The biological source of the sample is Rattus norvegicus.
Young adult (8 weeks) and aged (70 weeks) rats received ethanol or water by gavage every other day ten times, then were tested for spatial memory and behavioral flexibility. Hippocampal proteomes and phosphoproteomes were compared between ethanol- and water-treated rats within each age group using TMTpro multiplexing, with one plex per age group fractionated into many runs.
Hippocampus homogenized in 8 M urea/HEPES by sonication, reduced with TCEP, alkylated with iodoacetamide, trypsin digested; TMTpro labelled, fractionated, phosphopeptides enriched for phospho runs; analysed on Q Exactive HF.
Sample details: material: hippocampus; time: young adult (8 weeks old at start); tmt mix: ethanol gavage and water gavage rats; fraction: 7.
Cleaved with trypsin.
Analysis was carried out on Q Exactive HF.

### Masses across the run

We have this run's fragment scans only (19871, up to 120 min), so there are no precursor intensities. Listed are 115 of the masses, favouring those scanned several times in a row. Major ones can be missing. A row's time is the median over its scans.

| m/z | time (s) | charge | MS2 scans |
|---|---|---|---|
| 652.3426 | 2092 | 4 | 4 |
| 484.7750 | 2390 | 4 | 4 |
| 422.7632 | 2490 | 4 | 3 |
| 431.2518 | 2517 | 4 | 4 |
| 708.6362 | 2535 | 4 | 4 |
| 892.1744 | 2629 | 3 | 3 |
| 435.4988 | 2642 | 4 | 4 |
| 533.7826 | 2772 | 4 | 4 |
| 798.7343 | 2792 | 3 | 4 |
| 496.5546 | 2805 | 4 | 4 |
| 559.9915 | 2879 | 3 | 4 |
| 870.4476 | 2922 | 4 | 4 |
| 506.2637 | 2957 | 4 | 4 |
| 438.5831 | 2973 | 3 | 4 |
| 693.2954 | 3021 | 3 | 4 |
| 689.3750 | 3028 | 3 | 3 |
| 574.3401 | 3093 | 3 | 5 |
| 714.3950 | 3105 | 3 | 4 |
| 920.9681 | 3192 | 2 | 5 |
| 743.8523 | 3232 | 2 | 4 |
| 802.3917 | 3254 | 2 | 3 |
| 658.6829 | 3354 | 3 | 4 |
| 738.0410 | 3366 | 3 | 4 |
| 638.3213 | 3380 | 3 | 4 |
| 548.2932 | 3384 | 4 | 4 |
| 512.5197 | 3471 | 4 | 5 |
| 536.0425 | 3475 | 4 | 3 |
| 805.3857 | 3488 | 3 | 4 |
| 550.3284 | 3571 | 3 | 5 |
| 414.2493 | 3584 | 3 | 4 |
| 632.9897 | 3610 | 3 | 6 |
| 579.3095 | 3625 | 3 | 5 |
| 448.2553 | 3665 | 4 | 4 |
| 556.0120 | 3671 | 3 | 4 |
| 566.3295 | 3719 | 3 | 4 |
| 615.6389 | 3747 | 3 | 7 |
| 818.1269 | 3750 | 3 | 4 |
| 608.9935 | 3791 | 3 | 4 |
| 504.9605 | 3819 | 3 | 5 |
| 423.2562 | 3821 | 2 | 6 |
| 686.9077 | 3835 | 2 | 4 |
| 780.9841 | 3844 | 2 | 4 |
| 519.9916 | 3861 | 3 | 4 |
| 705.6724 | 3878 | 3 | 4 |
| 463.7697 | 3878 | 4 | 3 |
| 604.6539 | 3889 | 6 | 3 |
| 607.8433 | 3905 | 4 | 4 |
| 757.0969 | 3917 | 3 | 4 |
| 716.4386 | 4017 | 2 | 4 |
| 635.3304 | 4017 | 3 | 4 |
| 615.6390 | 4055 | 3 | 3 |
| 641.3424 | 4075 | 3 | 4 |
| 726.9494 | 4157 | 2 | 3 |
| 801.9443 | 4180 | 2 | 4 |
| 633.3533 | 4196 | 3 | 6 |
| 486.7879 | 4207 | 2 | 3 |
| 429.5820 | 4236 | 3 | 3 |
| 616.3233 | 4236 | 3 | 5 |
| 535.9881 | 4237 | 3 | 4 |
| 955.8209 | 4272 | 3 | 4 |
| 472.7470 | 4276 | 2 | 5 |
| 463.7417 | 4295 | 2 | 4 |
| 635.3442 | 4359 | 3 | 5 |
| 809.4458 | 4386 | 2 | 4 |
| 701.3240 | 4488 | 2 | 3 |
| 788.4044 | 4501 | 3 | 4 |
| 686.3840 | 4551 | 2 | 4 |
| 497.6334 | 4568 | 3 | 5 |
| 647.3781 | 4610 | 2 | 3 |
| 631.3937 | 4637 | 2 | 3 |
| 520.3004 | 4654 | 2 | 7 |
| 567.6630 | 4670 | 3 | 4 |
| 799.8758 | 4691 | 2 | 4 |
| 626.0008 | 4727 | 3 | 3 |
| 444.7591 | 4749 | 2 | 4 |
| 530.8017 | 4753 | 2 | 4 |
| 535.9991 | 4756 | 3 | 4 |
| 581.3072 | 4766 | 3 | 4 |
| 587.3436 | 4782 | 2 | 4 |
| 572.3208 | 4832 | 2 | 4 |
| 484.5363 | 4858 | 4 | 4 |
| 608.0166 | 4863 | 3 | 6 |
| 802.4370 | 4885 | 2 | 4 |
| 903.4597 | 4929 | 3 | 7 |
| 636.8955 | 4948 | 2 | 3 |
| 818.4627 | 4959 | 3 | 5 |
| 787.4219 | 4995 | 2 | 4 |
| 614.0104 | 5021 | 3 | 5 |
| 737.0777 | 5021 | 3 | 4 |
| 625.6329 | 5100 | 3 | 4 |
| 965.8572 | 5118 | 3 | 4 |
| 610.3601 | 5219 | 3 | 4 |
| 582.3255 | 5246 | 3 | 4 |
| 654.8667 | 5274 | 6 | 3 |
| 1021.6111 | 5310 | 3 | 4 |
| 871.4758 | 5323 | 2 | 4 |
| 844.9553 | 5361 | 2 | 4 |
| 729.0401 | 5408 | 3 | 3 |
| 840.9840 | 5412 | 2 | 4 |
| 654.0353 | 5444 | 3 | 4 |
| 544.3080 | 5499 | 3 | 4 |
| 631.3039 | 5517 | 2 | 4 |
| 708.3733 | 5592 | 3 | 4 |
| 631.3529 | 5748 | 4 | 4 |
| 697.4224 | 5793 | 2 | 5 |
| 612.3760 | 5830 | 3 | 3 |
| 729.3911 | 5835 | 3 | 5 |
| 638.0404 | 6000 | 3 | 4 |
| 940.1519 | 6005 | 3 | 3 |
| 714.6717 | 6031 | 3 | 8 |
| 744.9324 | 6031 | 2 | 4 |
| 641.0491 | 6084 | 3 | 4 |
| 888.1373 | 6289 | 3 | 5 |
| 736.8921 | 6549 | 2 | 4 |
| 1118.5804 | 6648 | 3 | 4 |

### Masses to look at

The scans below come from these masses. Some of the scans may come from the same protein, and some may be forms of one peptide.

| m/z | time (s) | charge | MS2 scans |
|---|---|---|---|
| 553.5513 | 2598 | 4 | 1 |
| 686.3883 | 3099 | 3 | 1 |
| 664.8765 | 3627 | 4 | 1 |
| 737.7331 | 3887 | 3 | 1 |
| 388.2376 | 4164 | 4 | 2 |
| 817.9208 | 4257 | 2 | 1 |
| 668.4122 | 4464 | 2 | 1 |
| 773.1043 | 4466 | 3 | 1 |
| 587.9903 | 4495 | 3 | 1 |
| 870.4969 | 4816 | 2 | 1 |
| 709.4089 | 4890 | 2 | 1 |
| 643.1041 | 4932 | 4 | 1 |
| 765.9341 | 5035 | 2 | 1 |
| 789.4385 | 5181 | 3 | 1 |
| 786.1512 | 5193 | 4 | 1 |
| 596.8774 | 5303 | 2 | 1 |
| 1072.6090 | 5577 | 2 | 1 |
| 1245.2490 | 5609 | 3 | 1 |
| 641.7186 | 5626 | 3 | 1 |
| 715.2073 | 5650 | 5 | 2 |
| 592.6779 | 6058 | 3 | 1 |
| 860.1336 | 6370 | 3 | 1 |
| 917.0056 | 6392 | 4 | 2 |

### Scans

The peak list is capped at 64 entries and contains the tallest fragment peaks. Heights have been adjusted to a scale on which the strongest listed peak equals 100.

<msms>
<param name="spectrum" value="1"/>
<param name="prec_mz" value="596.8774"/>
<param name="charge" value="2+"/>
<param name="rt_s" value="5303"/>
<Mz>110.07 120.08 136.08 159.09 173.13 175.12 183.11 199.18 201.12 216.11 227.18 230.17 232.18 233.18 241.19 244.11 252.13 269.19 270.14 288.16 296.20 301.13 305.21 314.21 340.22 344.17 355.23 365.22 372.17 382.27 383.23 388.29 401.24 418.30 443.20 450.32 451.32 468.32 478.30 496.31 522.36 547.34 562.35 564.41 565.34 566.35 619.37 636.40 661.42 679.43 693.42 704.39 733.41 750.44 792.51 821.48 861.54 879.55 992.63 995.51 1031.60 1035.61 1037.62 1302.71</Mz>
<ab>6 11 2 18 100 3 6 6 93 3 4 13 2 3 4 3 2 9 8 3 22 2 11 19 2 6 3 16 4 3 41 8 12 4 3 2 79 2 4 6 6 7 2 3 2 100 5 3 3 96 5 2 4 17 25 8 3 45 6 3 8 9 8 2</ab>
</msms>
Peptide candidates:
1. SIISLLDK(tmtpro) | 99%
Marked peaks: 173.13 a2+ | 183.11 b2-H2O+ | 199.18 int(II-CO) | 201.12 b2+ | 227.18 int(II) | 296.20 b3-H2O+ | 305.21 intact tag | 314.21 b3+ | 383.23 b4-H2O+ | 401.24 b4+ | 451.32 y1+ | 496.31 b5-H2O+ | 566.35 y2+ | 661.42 y3-H2O+ | 679.43 y3+ | 792.51 y4+ | 861.54 y5-H2O+ | 879.55 y5+ | 992.63 y6+

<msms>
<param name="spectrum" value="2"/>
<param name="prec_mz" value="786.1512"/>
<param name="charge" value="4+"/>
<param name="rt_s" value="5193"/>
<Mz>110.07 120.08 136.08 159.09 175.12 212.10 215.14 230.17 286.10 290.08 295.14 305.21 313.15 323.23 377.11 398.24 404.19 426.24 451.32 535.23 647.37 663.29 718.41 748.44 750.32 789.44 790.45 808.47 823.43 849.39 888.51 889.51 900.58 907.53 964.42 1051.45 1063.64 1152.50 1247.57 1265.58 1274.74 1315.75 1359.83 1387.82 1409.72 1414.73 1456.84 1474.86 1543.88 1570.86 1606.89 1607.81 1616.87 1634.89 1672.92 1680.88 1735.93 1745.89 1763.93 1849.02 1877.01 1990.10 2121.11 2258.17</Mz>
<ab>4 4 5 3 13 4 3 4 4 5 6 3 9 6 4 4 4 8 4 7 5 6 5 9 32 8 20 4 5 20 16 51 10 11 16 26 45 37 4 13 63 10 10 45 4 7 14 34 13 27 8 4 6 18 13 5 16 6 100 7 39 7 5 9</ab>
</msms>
Peptide candidates:
1. (tmtpro)-YK(tmtpro)YPNISC(cam)ELLTSDVSQMNDR | 99%
Marked peaks: 136.08 Y immonium | 175.12 y1+ | 212.10 int(PN) | 215.14 int(LT) | 290.08 int(C(cam)E) | 305.21 intact tag | 377.11 int(SC(cam)E) | 404.19 y3+ | 535.23 y4+ | 663.29 y5+ | 750.32 y6+ | 849.39 y7+ | 900.58 b2+ | 964.42 y8+ | 1051.45 y9+ | 1063.64 b3+ | 1152.50 y10+ | 1247.57 y11-H2O+ | 1265.58 y11+ | 1274.74 b5+ | 1359.83 a6+ | 1387.82 b6+ | 1456.84 b7-H2O+ | 1474.86 b7+ | 1606.89 a8+ | 1616.87 b8-H2O+ | 1634.89 b8+ | 1735.93 a9+ | 1763.93 b9+ | 1849.02 a10+ | 1877.01 b10+ | 1990.10 b11+

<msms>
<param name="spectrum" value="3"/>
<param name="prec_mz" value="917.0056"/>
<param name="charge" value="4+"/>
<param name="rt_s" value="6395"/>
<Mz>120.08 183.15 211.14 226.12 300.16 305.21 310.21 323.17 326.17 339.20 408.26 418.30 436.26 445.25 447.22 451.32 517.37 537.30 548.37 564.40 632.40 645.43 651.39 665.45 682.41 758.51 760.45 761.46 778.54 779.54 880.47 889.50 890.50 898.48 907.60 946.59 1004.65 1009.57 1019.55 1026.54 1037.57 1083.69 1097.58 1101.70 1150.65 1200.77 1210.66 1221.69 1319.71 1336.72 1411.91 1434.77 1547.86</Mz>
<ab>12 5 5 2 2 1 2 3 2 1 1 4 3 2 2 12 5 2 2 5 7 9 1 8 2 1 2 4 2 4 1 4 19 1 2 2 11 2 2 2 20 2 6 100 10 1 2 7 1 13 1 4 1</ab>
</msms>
Peptide candidates:
1. (tmtpro)-TIYSEQAIFDIYYPTEQVTIQVLPPK(tmtpro) | 90%
Marked peaks: 120.08 F immonium | 305.21 intact tag | 451.32 y1+ | 548.37 y2+ | 645.43 y3+ | 682.41 b3+ | 758.51 y4+ | 880.47 b5-H2O+ | 898.48 b5+ | 1026.54 b6+ | 1097.58 b7+ | 1210.66 b8+

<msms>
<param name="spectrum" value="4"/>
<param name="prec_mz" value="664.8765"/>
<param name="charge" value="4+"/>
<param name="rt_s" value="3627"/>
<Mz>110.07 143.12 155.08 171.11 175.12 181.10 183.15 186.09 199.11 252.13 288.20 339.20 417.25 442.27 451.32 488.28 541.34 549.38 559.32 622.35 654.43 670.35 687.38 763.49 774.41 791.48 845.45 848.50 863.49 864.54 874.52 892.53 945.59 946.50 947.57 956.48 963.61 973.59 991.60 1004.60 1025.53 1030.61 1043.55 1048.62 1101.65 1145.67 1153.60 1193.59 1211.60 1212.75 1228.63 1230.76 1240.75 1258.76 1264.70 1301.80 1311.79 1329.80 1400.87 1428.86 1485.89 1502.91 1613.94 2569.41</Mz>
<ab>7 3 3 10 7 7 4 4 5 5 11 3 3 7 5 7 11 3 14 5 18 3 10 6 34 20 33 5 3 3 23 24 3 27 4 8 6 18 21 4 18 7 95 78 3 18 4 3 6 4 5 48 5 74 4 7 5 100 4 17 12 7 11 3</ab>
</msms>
Peptide candidates:
1. (tmtpro)-HVIHTVGPIAVGQPTASQAAELR | 99%
Marked peaks: 110.07 H immonium | 143.12 int(AV-CO) | 155.08 int(GP) | 171.11 int(AV) | 175.12 y1+ | 181.10 int(PT-H2O) | 186.09 int(GQ) | 199.11 int(PT) | 288.20 y2+ | 339.20 int(GPIA) | 417.25 y3+ | 442.27 b1+ | 488.28 y4+ | 541.34 b2+ | 559.32 y5+ | 654.43 b3+ | 670.35 y6-NH3+ | 687.38 y6+ | 763.49 a4+ | 774.41 y7+ | 791.48 b4+ | 845.45 y8+ | 864.54 a5+ | 874.52 b5-H2O+ | 892.53 b5+ | 946.50 y9+ | 963.61 a6+ | 973.59 b6-H2O+ | 991.60 b6+ | 1025.53 y10-H2O+ | 1030.61 b7-H2O+ | 1043.55 y10+ | 1048.62 b7+ | 1145.67 b8+ | 1153.60 y11-H2O+ | 1211.60 y12-NH3+ | 1228.63 y12+ | 1230.76 a9+ | 1240.75 b9-H2O+ | 1258.76 b9+ | 1301.80 a10+ | 1311.79 b10-H2O+ | 1329.80 b10+ | 1400.87 a11+ | 1428.86 b11+ | 1485.89 b12+ | 1613.94 b13+

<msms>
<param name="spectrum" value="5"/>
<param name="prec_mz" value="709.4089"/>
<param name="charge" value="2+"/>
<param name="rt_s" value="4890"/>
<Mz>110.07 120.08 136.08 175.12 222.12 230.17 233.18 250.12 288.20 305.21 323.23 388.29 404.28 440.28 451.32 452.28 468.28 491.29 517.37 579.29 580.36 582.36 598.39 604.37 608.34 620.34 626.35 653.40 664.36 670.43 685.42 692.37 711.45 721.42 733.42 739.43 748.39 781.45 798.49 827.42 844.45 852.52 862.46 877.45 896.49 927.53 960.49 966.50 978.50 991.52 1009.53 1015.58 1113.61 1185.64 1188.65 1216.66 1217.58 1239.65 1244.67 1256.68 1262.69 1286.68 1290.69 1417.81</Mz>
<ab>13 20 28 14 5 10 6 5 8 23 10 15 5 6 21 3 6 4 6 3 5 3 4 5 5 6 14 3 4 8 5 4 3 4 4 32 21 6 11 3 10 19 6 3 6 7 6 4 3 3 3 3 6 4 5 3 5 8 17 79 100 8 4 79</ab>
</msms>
Peptide candidates:
1. (tmtpro)-WEQPLTALR | 90%
Marked peaks: 175.12 y1+ | 288.20 y2+ | 305.21 intact tag | 491.29 b1+ | 620.34 b2+ | 653.40 y6-NH3+ | 670.43 y6+ | 748.39 b3+ | 798.49 y7+ | 927.53 y8+ | 1417.81 precursor+

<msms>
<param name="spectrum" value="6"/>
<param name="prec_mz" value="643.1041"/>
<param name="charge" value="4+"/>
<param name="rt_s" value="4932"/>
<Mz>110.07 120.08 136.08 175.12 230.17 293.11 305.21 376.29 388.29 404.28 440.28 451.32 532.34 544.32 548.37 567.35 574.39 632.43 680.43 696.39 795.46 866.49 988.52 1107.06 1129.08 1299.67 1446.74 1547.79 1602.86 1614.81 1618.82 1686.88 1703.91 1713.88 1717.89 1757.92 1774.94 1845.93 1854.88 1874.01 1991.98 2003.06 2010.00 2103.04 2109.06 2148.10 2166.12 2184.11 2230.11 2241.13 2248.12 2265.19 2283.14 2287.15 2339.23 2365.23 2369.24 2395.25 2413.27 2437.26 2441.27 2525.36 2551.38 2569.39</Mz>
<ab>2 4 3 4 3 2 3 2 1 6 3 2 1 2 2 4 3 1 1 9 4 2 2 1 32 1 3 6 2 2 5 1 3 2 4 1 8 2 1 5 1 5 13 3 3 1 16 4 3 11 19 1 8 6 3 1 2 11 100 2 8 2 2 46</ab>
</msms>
Peptide candidates: no peptide assigned

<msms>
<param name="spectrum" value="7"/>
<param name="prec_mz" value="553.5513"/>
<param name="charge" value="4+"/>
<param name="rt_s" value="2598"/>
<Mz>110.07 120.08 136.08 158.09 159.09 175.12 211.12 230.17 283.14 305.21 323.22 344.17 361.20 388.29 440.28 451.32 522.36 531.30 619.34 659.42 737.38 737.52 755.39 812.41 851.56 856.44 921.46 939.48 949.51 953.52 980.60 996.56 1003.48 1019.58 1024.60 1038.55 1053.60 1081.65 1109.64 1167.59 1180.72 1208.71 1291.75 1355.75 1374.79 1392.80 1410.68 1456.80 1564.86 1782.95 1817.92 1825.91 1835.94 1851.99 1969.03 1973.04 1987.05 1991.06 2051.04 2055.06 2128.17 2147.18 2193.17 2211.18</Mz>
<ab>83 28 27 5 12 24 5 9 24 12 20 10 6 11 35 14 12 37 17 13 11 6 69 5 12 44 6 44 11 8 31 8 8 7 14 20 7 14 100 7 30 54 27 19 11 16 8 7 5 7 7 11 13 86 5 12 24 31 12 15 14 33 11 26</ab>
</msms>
Peptide candidates:
1. (tmtpro)-K(tmtpro)NEEVM(ox)THSGLWR | 99%
Marked peaks: 110.07 H immonium | 158.09 y1-NH3+ | 159.09 W immonium | 175.12 y1+ | 305.21 intact tag | 344.17 y2-NH3+ | 361.20 y2+ | 531.30 y4+ | 737.38 y6-H2O+ | 737.52 b1+ | 755.39 y6+ | 851.56 b2+ | 856.44 y7+ | 939.48 y8-CH4SO+ | 980.60 b3+ | 1003.48 y8+ | 1038.55 y9-CH4SO+ | 1081.65 a4+ | 1109.64 b4+ | 1167.59 y10-CH4SO+ | 1180.72 a5+ | 1208.71 b5+ | 1291.75 b6-CH4SO+ | 1355.75 b6+ | 1392.80 b7-CH4SO+ | 1410.68 y12-CH4SO+ | 1456.80 b7+ | 2211.18 precursor+

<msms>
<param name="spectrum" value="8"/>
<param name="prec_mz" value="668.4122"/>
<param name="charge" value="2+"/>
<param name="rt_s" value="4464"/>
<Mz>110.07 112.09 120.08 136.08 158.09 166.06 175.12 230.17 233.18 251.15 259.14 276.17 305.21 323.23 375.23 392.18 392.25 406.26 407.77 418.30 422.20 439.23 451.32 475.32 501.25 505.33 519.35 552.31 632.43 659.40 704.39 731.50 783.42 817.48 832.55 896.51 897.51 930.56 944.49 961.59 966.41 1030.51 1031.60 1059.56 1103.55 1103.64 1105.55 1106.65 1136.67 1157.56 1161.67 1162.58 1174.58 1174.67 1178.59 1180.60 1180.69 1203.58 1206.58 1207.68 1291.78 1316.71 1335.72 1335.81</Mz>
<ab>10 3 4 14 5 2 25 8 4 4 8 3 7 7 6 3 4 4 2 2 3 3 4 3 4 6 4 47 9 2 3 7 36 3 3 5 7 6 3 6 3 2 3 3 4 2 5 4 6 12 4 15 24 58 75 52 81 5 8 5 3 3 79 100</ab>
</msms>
Peptide candidates:
1. (tmtpro)-TLLVTEVTR | 90%
Marked peaks: 112.09 R-NH3 immonium | 158.09 y1-NH3+ | 175.12 y1+ | 259.14 y2-NH3+ | 276.17 y2+ | 305.21 intact tag | 375.23 y3+ | 406.26 b1+ | 519.35 b2+ | 632.43 b3+ | 659.40 precursor-H2O++ | 704.39 y6+ | 731.50 b4+ | 817.48 y7+ | 832.55 b5+ | 930.56 y8+ | 961.59 b6+ | 1335.81 precursor+
Looks chimeric with: (tmtpro)-SLYDLYTR [z=2] - 439.23 y3+ | 505.33 b2+ | 552.31 y4+ | 783.42 b4+ | 896.51 b5+

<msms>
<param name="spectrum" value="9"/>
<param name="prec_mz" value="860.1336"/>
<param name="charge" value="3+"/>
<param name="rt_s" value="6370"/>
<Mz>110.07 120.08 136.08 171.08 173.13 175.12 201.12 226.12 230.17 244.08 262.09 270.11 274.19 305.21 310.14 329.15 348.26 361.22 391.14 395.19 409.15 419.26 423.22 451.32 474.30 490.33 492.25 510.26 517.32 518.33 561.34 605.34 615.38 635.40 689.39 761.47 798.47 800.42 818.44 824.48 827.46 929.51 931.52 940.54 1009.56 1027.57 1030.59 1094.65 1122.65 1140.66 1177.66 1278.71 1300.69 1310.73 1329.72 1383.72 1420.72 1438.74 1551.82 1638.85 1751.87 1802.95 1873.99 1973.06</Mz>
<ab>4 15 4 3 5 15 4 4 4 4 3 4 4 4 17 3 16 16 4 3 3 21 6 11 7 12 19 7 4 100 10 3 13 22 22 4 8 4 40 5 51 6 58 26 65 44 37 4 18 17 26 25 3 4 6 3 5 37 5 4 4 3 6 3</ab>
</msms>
Peptide candidates:
1. (tmtpro)-NVPPDLSIC(cam)TFVLEQSLSVR | 99%
Marked peaks: 120.08 F immonium | 173.13 int(LS-CO) | 175.12 y1+ | 201.12 int(LS) | 244.08 int(C(cam)T-H2O) | 262.09 int(C(cam)T) | 274.19 y2+ | 305.21 intact tag | 310.14 int(PPD) | 361.22 y3+ | 391.14 int(C(cam)TF-H2O) | 409.15 int(C(cam)TF) | 419.26 b1+ | 423.22 int(PPDL) | 474.30 y4+ | 490.33 a2+ | 510.26 int(PPDLS) | 518.33 b2+ | 561.34 y5+ | 615.38 b3+ | 689.39 y6+ | 800.42 y7-H2O+ | 818.44 y7+ | 827.46 b5+ | 931.52 y8+ | 940.54 b6+ | 1009.56 b7-H2O+ | 1027.57 b7+ | 1030.59 y9+ | 1122.65 b8-H2O+ | 1140.66 b8+ | 1177.66 y10+ | 1278.71 y11+ | 1300.69 b9+ | 1383.72 b10-H2O+ | 1420.72 y12-H2O+ | 1438.74 y12+ | 1551.82 y13+ | 1638.85 y14+

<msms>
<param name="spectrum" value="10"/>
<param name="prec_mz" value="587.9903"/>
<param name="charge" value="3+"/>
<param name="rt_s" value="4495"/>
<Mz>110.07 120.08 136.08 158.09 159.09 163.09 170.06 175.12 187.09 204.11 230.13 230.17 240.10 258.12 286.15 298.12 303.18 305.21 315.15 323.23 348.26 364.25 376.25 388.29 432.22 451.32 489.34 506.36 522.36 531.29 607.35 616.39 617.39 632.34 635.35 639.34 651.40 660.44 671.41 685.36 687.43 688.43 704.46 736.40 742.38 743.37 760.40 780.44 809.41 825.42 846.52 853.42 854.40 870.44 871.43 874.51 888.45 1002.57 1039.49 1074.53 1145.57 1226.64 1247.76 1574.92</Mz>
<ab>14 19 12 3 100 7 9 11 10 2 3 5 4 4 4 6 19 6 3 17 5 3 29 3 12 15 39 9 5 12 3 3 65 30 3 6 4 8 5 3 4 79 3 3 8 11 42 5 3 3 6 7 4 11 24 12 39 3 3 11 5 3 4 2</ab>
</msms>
Peptide candidates:
1. (tmtpro)-ALQAWQQTVEQR | 99%
Marked peaks: 158.09 y1-NH3+ | 159.09 W immonium | 175.12 y1+ | 230.13 int(AW-CO) | 258.12 int(AW) | 286.15 y2-NH3+ | 303.18 y2+ | 305.21 intact tag | 315.15 int(WQ) | 348.26 a1+ | 376.25 b1+ | 432.22 y3+ | 489.34 b2+ | 531.29 y4+ | 617.39 b3+ | 632.34 y5+ | 660.44 a4+ | 671.41 b4-NH3+ | 688.43 b4+ | 742.38 y6-H2O+ | 743.37 y6-NH3+ | 760.40 y6+ | 846.52 a5+ | 870.44 y7-H2O+ | 871.43 y7-NH3+ | 874.51 b5+ | 888.45 y7+ | 1002.57 b6+ | 1074.53 y8+ | 1145.57 y9+

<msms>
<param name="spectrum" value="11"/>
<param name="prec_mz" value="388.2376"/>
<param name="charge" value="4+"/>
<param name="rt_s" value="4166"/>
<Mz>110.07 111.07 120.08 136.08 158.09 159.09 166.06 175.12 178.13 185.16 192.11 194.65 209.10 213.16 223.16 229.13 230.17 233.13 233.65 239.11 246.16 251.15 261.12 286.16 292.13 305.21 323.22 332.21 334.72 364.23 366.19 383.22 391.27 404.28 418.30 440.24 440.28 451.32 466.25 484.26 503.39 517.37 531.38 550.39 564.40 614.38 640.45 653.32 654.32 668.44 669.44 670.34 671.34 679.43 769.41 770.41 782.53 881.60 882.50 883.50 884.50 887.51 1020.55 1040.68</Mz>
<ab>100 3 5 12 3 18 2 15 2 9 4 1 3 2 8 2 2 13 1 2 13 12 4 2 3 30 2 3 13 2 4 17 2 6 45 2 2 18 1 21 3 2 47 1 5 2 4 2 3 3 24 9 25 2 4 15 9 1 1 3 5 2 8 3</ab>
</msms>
Peptide candidates:
1. (tmtpro)-LLHLVWTHAR | 99%
Marked peaks: 110.07 H immonium | 158.09 y1-NH3+ | 159.09 W immonium | 175.12 y1+ | 185.16 int(LV-CO) | 192.11 y3++ | 209.10 int(HA) | 213.16 int(LV) | 223.16 int(LH-CO) | 229.13 y2-NH3+ | 239.11 int(TH) | 246.16 y2+ | 251.15 int(LH) | 286.16 int(VW) | 305.21 intact tag | 334.72 b3++ | 364.23 int(LHL) | 366.19 y3-NH3+ | 383.22 y3+ | 391.27 b4++ | 418.30 b1+ | 466.25 y4-H2O+ | 484.26 y4+ | 503.39 a2+ | 531.38 b2+ | 640.45 a3+ | 653.32 y5-NH3+ | 668.44 b3+ | 670.34 y5+ | 769.41 y6+ | 882.50 y7+

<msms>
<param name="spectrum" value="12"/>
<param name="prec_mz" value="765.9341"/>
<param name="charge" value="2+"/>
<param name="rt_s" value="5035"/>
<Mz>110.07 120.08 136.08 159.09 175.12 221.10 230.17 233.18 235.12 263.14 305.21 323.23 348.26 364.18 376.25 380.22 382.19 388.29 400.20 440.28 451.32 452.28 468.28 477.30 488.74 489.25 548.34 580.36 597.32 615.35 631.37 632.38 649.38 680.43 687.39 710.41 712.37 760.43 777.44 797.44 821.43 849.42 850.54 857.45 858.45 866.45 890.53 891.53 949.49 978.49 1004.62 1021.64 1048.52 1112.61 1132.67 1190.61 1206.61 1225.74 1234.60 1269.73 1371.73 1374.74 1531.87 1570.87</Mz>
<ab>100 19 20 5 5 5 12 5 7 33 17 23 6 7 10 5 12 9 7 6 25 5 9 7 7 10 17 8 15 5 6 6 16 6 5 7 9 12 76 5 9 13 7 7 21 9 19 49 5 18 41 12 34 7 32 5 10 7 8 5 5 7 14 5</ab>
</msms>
Peptide candidates:
1. (tmtpro)-ATATQLLQHPF | 99%
Marked peaks: 110.07 H immonium | 120.08 F immonium | 263.14 y2+ | 305.21 intact tag | 348.26 a1+ | 376.25 b1+ | 382.19 y3-H2O+ | 400.20 y3+ | 477.30 b2+ | 548.34 b3+ | 631.37 b4-H2O+ | 649.38 b4+ | 777.44 b5+ | 890.53 b6+

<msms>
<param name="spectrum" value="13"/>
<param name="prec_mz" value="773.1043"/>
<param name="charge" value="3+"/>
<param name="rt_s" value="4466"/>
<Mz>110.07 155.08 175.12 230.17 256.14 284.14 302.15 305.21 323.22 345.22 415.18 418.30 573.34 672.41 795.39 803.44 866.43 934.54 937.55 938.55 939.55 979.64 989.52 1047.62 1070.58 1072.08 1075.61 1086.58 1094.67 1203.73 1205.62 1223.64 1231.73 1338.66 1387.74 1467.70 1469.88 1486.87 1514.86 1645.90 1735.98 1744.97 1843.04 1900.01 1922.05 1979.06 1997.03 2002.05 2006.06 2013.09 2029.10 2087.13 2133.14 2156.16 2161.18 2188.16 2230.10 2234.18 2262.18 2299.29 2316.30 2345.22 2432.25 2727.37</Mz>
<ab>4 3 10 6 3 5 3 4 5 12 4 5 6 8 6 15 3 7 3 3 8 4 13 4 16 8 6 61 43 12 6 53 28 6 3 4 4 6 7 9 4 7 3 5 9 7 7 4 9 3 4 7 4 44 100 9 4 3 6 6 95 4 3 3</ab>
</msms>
Peptide candidates:
1. (tmtpro)-LK(tmtpro)EDHPWMVVEGIR | 99%
Marked peaks: 110.07 H immonium | 175.12 y1+ | 256.14 int(PW-CO) | 284.14 int(PW) | 305.21 intact tag | 345.22 y3+ | 415.18 int(PWM) | 418.30 b1+ | 573.34 y5+ | 672.41 y6+ | 803.44 y7+ | 979.64 b3+ | 989.52 y8+ | 1086.58 y9+ | 1094.67 b4+ | 1203.73 a5+ | 1205.62 y10-H2O+ | 1223.64 y10+ | 1231.73 b5+ | 1338.66 y11+ | 1467.70 y12+ | 1486.87 a7+ | 1514.86 b7+ | 1645.90 b8+ | 1744.97 b9+ | 1900.01 y13+ | 2013.09 b12-NH3+

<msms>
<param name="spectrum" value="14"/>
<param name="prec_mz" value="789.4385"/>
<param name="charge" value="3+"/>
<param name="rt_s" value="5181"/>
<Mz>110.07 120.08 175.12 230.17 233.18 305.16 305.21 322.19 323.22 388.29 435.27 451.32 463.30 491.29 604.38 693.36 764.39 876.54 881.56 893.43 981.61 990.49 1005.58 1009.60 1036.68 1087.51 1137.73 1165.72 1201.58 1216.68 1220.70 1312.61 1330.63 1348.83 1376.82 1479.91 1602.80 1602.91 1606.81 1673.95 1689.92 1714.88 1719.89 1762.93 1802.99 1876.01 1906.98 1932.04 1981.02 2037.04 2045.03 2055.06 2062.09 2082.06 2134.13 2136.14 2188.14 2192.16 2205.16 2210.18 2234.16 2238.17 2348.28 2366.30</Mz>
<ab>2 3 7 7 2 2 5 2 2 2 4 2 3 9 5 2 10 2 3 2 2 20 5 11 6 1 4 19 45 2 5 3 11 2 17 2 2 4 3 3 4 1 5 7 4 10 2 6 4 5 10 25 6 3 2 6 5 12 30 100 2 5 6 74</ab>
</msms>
Peptide candidates:
1. (tmtpro)-WLK(tmtpro)EPNPEAEELFR | 99%
Marked peaks: 120.08 F immonium | 175.12 y1+ | 305.16 y2-NH3+ | 305.21 intact tag | 322.19 y2+ | 435.27 y3+ | 463.30 a1+ | 491.29 b1+ | 604.38 b2+ | 693.36 y5+ | 764.39 y6+ | 893.43 y7+ | 990.49 y8+ | 1036.68 b3+ | 1087.51 y9-NH3+ | 1137.73 a4+ | 1165.72 b4+ | 1201.58 y10+ | 1312.61 y11-H2O+ | 1330.63 y11+ | 1348.83 a6+ | 1376.82 b6+ | 1602.91 b8+ | 1673.95 b9+ | 1762.93 y12+ | 1802.99 b10+ | 1876.01 y13+ | 1932.04 b11+ | 2366.30 precursor+

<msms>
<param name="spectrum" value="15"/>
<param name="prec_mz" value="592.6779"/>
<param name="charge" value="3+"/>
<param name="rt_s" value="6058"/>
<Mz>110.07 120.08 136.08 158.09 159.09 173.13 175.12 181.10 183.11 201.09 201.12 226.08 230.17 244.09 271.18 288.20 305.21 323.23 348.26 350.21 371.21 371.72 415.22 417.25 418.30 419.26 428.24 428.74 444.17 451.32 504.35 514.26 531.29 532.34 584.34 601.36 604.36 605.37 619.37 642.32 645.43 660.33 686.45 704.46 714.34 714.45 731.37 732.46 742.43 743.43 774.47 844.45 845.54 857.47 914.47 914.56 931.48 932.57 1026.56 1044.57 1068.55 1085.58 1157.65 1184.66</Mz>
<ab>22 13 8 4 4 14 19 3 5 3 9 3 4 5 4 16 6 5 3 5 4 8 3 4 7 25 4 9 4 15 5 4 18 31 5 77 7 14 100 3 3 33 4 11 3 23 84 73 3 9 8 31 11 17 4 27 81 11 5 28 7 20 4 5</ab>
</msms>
Peptide candidates:
1. (tmtpro)-NLSILSLAENEIR | 99%
Marked peaks: 158.09 y1-NH3+ | 173.13 int(LS-CO) | 175.12 y1+ | 183.11 int(LS-H2O) | 201.09 int(AE) | 201.12 int(LS) | 226.08 int(EN-H2O) | 244.09 int(EN) | 271.18 y2-NH3+ | 288.20 y2+ | 305.21 intact tag | 417.25 y3+ | 419.26 b1+ | 444.17 int(AENE) | 504.35 a2+ | 514.26 y4-NH3+ | 531.29 y4+ | 532.34 b2+ | 601.36 b3-H2O+ | 619.37 b3+ | 642.32 y5-H2O+ | 660.33 y5+ | 704.46 a4+ | 714.34 y6-NH3+ | 714.45 b4-H2O+ | 731.37 y6+ | 732.46 b4+ | 844.45 y7+ | 845.54 b5+ | 914.56 b6-H2O+ | 931.48 y8+ | 932.57 b6+ | 1026.56 y9-H2O+ | 1044.57 y9+ | 1157.65 y10+

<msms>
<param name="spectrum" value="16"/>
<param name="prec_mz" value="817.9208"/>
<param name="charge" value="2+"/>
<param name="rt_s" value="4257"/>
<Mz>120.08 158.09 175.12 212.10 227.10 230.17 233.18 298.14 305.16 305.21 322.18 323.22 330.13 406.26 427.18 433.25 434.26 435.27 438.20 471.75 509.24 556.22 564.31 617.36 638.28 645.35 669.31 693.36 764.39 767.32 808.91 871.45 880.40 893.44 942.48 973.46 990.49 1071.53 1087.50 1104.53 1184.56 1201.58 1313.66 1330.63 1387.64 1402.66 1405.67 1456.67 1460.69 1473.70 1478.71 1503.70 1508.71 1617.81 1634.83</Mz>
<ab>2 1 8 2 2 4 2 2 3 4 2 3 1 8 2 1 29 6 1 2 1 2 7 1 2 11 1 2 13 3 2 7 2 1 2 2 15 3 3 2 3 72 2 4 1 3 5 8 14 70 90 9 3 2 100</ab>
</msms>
Relative to scan 14, this peptide measures about 731.47 Da lighter. The peaks in common include scan 14's y1+, y2+, y3+, y5+, y6+, y7+, y8+ and y10+. Shifted by that mass: scan 14's b4+ to 434.26 (b1+ here), b6+ to 645.35 (b3+ here), b8+ to 871.45 (b5+ here), b9+ to 942.48 (b6+ here), b10+ to 1071.53 (b7+ here).
Peptide candidates:
1. (tmtpro)-EPNPEAEELFR | 99%
Marked peaks: 120.08 F immonium | 158.09 y1-NH3+ | 175.12 y1+ | 298.14 int(PEA) | 305.16 y2-NH3+ | 305.21 intact tag | 322.18 y2+ | 330.13 int(EAE) | 406.26 a1+ | 427.18 int(PEAE) | 434.26 b1+ | 435.27 y3+ | 438.20 int(PNPE) | 509.24 int(PNPEA) | 556.22 int(PEAEE) | 564.31 y4+ | 617.36 a3+ | 638.28 int(PNPEAE) | 645.35 b3+ | 669.31 int(PEAEEL) | 693.36 y5+ | 764.39 y6+ | 808.91 precursor-H2O++ | 871.45 b5+ | 893.44 y7+ | 942.48 b6+ | 973.46 y8-NH3+ | 990.49 y8+ | 1071.53 b7+ | 1087.50 y9-NH3+ | 1104.53 y9+ | 1184.56 y10-NH3+ | 1201.58 y10+ | 1313.66 b9+ | 1634.83 precursor+

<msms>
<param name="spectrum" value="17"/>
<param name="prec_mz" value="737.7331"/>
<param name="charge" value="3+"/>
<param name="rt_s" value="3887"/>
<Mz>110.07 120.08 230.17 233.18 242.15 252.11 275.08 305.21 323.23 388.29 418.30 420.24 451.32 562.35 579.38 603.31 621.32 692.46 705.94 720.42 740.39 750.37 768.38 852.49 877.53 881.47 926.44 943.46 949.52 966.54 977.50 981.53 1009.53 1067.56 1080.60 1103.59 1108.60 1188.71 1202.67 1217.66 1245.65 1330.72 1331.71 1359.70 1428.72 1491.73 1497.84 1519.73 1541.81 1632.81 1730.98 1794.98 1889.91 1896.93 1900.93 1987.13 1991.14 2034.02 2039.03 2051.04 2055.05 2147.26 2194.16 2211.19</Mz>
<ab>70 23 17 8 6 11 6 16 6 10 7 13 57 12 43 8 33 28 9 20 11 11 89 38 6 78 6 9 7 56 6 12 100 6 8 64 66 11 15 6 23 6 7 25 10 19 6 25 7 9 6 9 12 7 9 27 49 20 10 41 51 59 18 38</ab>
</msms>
Peptide candidates:
1. (tmtpro)-DNSFLQVHNC(cam)IQK(tmtpro) | 99%
Marked peaks: 110.07 H immonium | 120.08 F immonium | 242.15 int(LQ) | 252.11 int(HN) | 275.08 int(NC(cam)) | 305.21 intact tag | 420.24 b1+ | 451.32 y1+ | 562.35 y2-NH3+ | 579.38 y2+ | 603.31 b3-H2O+ | 621.32 b3+ | 692.46 y3+ | 740.39 a4+ | 750.37 b4-H2O+ | 768.38 b4+ | 852.49 y4+ | 881.47 b5+ | 949.52 y5-NH3+ | 966.54 y5+ | 981.53 a6+ | 1009.53 b6+ | 1080.60 a7+ | 1103.59 y6+ | 1108.60 b7+ | 1202.67 y7+ | 1217.66 a8+ | 1245.65 b8+ | 1330.72 y8+ | 1331.71 a9+ | 1359.70 b9+ | 1491.73 a10+ | 1519.73 b10+ | 1632.81 b11+ | 2211.19 precursor+

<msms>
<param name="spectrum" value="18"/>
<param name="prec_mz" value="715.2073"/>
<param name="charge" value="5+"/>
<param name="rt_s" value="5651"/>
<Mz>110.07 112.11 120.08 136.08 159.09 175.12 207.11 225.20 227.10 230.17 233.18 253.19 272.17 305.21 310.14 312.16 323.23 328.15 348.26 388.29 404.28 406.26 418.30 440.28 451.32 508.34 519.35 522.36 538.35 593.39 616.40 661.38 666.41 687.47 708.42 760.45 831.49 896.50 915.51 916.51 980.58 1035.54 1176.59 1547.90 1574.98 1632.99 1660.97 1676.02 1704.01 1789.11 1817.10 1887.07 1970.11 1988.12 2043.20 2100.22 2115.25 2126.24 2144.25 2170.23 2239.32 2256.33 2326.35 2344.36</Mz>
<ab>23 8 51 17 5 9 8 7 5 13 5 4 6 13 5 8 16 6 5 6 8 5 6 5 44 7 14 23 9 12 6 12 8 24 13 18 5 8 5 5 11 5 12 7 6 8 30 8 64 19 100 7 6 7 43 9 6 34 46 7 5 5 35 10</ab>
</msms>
Peptide candidates:
1. (tmtpro)-FK(tmtpro)K(tmtpro)EEEIPETISFEMLDAAK(tmtpro) | 99%
Marked peaks: 120.08 F immonium | 227.10 int(PE) | 305.21 intact tag | 310.14 int(PET-H2O) | 328.15 int(PET) | 451.32 y1+ | 522.36 y2+ | 593.39 y3+ | 708.42 y4+ | 1574.98 b5+ | 1676.02 a6+ | 1704.01 b6+ | 1789.11 a7+ | 1817.10 b7+ | 2043.20 b9+ | 2126.24 b10-H2O+ | 2144.25 b10+ | 2239.32 b11-H2O+ | 2326.35 b12-H2O+ | 2344.36 b12+

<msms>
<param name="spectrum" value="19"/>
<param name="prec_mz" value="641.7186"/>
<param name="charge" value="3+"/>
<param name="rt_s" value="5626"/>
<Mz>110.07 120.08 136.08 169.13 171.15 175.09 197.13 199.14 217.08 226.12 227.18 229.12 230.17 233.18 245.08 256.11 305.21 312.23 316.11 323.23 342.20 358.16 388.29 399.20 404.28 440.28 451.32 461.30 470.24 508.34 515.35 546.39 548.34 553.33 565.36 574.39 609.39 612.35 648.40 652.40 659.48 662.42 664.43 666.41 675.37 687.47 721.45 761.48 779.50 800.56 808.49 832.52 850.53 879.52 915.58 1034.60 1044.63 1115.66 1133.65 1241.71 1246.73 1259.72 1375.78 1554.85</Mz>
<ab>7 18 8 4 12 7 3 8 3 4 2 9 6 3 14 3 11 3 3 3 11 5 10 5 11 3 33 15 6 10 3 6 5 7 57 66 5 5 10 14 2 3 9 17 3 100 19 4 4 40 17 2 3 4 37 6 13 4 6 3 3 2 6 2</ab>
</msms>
Peptide candidates:
1. (tmtpro)-VGILLDEASGVNK(tmtpro) | 99%
Marked peaks: 217.08 int(DE-CO) | 227.18 int(IL) | 229.12 int(LD) | 245.08 int(DE) | 305.21 intact tag | 316.11 int(DEA) | 342.20 int(LLD) | 358.16 int(LDE) | 404.28 b1+ | 451.32 y1+ | 461.30 b2+ | 546.39 a3+ | 548.34 y2-NH3+ | 565.36 y2+ | 574.39 b3+ | 659.48 a4+ | 664.43 y3+ | 687.47 b4+ | 721.45 y4+ | 800.56 b5+ | 808.49 y5+ | 879.52 y6+ | 915.58 b6+ | 1044.63 b7+ | 1115.66 b8+ | 1241.71 b10-H2O+ | 1259.72 b10+

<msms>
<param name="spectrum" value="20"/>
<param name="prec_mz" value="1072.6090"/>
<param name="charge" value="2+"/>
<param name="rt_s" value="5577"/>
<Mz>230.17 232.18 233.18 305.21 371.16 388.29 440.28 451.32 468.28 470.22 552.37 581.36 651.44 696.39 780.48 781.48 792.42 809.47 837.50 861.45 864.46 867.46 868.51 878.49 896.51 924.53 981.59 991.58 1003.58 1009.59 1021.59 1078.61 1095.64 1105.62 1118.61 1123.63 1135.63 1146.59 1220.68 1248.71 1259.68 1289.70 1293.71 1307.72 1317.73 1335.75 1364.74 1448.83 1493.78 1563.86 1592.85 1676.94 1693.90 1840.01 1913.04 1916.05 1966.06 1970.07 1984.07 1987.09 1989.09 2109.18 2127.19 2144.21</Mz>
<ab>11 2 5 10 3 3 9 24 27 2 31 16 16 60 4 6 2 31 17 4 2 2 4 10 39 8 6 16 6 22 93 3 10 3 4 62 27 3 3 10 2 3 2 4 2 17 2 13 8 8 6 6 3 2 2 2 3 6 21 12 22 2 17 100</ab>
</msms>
Peptide candidates:
1. (tmtpro)-YLDLSLNPSGEVTK(tmtpro) | 99%
Marked peaks: 305.21 intact tag | 371.16 int(PSGE) | 440.28 a1+ | 451.32 y1+ | 468.28 b1+ | 470.22 int(PSGEV) | 552.37 y2+ | 581.36 b2+ | 651.44 y3+ | 696.39 b3+ | 780.48 y4+ | 781.48 a4+ | 809.47 b4+ | 837.50 y5+ | 868.51 a5+ | 878.49 b5-H2O+ | 896.51 b5+ | 924.53 y6+ | 981.59 a6+ | 991.58 b6-H2O+ | 1003.58 y7-H2O+ | 1009.59 b6+ | 1021.59 y7+ | 1095.64 a7+ | 1105.62 b7-H2O+ | 1118.61 y8-NH3+ | 1123.63 b7+ | 1135.63 y8+ | 1220.68 b8+ | 1248.71 y9+ | 1289.70 b9-H2O+ | 1307.72 b9+ | 1317.73 y10-H2O+ | 1335.75 y10+ | 1364.74 b10+ | 1448.83 y11+ | 1493.78 b11+ | 1563.86 y12+ | 1592.85 b12+ | 1676.94 y13+ | 1693.90 b13+ | 2144.21 precursor+

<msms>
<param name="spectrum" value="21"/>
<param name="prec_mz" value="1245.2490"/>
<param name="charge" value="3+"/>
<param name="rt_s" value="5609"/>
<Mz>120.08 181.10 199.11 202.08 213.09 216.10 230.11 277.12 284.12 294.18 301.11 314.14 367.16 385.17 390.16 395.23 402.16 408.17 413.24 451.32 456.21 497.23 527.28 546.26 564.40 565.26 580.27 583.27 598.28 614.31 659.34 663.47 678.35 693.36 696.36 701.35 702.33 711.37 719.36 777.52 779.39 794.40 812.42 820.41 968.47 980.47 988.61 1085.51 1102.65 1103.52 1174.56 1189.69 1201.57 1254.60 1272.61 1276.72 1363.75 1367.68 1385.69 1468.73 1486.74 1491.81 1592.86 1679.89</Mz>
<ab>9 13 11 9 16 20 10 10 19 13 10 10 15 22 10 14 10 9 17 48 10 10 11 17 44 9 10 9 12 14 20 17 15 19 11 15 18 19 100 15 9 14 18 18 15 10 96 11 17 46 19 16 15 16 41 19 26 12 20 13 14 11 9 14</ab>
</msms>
Peptide candidates:
1. SPSGPATLTSSSQALTETQTGQDWQAPDATPTLTNSS | 90%
Marked peaks: 181.10 int(TP-H2O) | 199.11 int(TP) | 202.08 int(NS) | 213.09 int(PD) | 216.10 int(SQ) | 230.11 int(TQ) | 284.12 int(APD) | 301.11 int(GQD) | 385.17 int(PDAT) | 390.16 y4-H2O+ | 402.16 int(TGQD) | 408.17 y4+ | 413.24 int(TPTL) | 497.23 b6+ | 527.28 int(PTLTN) | 580.27 b7-H2O+ | 583.27 int(PDATPT) | 598.28 b7+ | 614.31 int(PTLTNS) | 693.36 b8-H2O+ | 701.35 y7-H2O+ | 702.33 y7-NH3+ | 711.37 b8+ | 719.36 y7+ | 794.40 b9-H2O+ | 812.42 b9+ | 820.41 y8+ | 968.47 b11-H2O+ | 1085.51 y11-H2O+ | 1103.52 y11+ | 1174.56 y12+ | 1201.57 b13+ | 1254.60 b14-H2O+ | 1272.61 b14+ | 1367.68 b15-H2O+ | 1385.69 b15+ | 1468.73 b16-H2O+ | 1486.74 b16+

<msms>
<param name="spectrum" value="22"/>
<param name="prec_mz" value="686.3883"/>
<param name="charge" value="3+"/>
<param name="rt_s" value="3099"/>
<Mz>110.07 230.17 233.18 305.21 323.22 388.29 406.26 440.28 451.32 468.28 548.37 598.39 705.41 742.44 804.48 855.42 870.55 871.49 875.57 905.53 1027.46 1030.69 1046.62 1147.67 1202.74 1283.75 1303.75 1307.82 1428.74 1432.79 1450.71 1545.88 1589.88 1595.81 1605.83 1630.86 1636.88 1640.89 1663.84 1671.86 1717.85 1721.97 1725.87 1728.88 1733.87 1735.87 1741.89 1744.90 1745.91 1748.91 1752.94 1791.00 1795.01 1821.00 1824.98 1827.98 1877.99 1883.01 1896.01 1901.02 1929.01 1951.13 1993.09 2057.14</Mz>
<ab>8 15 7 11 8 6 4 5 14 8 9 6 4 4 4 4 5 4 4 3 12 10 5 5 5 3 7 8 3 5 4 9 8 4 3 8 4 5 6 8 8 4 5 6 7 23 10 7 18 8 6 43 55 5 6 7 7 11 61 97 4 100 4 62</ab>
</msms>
Peptide candidates:
1. (tmtpro)-YSGNEGDK(tmtpro)FK(tmtpro) | 90%
Marked peaks: 305.21 intact tag | 440.28 a1+ | 451.32 y1+ | 468.28 b1+ | 598.39 y2+ | 855.42 b5+ | 1027.46 b7+ | 1030.69 y3+ | 1202.74 y5+ | 1589.88 y9+ | 2057.14 precursor+

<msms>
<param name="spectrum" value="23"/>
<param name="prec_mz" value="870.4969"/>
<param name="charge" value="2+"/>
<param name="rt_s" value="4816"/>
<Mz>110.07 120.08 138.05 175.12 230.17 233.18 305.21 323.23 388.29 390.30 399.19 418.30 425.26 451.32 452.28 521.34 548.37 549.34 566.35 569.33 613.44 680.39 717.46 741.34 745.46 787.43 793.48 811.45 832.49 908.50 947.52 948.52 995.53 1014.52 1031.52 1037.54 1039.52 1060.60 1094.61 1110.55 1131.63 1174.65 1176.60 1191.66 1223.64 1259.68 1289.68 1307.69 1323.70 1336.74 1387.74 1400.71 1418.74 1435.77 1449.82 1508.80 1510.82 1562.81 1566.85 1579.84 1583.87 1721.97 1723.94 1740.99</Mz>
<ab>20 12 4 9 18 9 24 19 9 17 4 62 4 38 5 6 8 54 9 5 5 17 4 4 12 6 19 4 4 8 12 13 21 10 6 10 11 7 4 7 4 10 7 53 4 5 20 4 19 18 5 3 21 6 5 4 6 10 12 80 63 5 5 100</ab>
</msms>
Peptide candidates:
1. (tmtpro)-LMPVSDINDK(tmtpro) | 99%
Marked peaks: 305.21 intact tag | 390.30 a1+ | 399.19 int(PVSD) | 418.30 b1+ | 451.32 y1+ | 521.34 a2+ | 549.34 b2+ | 566.35 y2+ | 680.39 y3+ | 717.46 a4+ | 745.46 b4+ | 793.48 y4+ | 832.49 b5+ | 908.50 y5+ | 947.52 b6+ | 948.52 b6+ isotope | 995.53 y6+ | 1060.60 b7+ | 1094.61 y7+ | 1174.65 b8+ | 1191.66 y8+ | 1289.68 b9+

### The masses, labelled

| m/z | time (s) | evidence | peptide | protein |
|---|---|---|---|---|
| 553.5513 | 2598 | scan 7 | (tmtpro)-K(tmtpro)NEEVM(ox)THSGLWR | Cacng2 (or a close relative) |
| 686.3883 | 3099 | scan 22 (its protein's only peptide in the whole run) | (tmtpro)-YSGNEGDK(tmtpro)FK(tmtpro) | S100a4 (rests on one peptide) |
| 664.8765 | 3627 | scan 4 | (tmtpro)-HVIHTVGPIAVGQPTASQAAELR | Macrod1 |
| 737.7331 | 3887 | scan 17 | (tmtpro)-DNSFLQVHNC(cam)IQK(tmtpro) | Cacng2 |
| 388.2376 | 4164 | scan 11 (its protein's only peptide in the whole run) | (tmtpro)-LLHLVWTHAR | Usp22 (rests on one peptide) |
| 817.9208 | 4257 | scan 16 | (tmtpro)-EPNPEAEELFR | Ryr2 |
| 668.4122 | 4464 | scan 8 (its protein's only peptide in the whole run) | (tmtpro)-TLLVTEVTR | Sh3bp4 (rests on one peptide) |
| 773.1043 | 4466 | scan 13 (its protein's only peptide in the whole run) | (tmtpro)-LK(tmtpro)EDHPWMVVEGIR | Fsd1 (rests on one peptide) |
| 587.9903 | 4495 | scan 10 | (tmtpro)-ALQAWQQTVEQR | Cep97 |
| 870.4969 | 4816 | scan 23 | (tmtpro)-LMPVSDINDK(tmtpro) | Ppat |
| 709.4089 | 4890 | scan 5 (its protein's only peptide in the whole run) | (tmtpro)-WEQPLTALR | Coq4 (rests on one peptide) |
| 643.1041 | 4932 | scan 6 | unassigned | - |
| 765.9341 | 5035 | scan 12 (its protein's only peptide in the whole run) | (tmtpro)-ATATQLLQHPF | Stk3 (rests on one peptide) |
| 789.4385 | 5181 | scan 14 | (tmtpro)-WLK(tmtpro)EPNPEAEELFR | Ryr2 |
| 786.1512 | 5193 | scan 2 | (tmtpro)-YK(tmtpro)YPNISC(cam)ELLTSDVSQMNDR | Ppp6r3 |
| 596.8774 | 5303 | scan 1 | SIISLLDK(tmtpro) | Ryr2 (or a close relative) |
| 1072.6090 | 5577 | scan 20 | (tmtpro)-YLDLSLNPSGEVTK(tmtpro) | Alcam |
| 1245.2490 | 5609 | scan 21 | SPSGPATLTSSSQALTETQTGQDWQAPDATPTLTNSS | Gsk3a |
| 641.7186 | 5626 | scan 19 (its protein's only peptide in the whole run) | (tmtpro)-VGILLDEASGVNK(tmtpro) | Exosc10 (rests on one peptide) |
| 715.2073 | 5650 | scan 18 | (tmtpro)-FK(tmtpro)K(tmtpro)EEEIPETISFEMLDAAK(tmtpro) | Fam162a |
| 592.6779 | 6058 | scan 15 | (tmtpro)-NLSILSLAENEIR | Cep97 |
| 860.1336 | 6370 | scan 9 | (tmtpro)-NVPPDLSIC(cam)TFVLEQSLSVR | Ryr2 |
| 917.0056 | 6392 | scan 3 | (tmtpro)-TIYSEQAIFDIYYPTEQVTIQVLPPK(tmtpro) | Alcam |

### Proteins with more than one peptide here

- Scans 1, 9, 14 and 16: 4 peptides of Ryanodine receptor 2 (Ryr2, B0LPN4). These scans cover residues 57-76, 589-596 and 3376-3389 of its 4955 residues. 1 of the peptides could also come from a close relative.
- Scans 3 and 20: 2 peptides of CD166 antigen (Alcam, O35112). These scans cover residues 232-257 and 331-344 of its 583 residues.
- Scans 7 and 17: 2 peptides of Voltage-dependent calcium channel gamma-2 subunit (Cacng2, Q71RJ2). These scans cover residues 53-65 and 293-305 of its 323 residues. 1 of the peptides could also come from a close relative.
- Scans 10 and 15: 2 peptides of Centrosomal protein of 97 kDa (Cep97, D4AC95). These scans cover residues 171-183 and 619-630 of its 845 residues.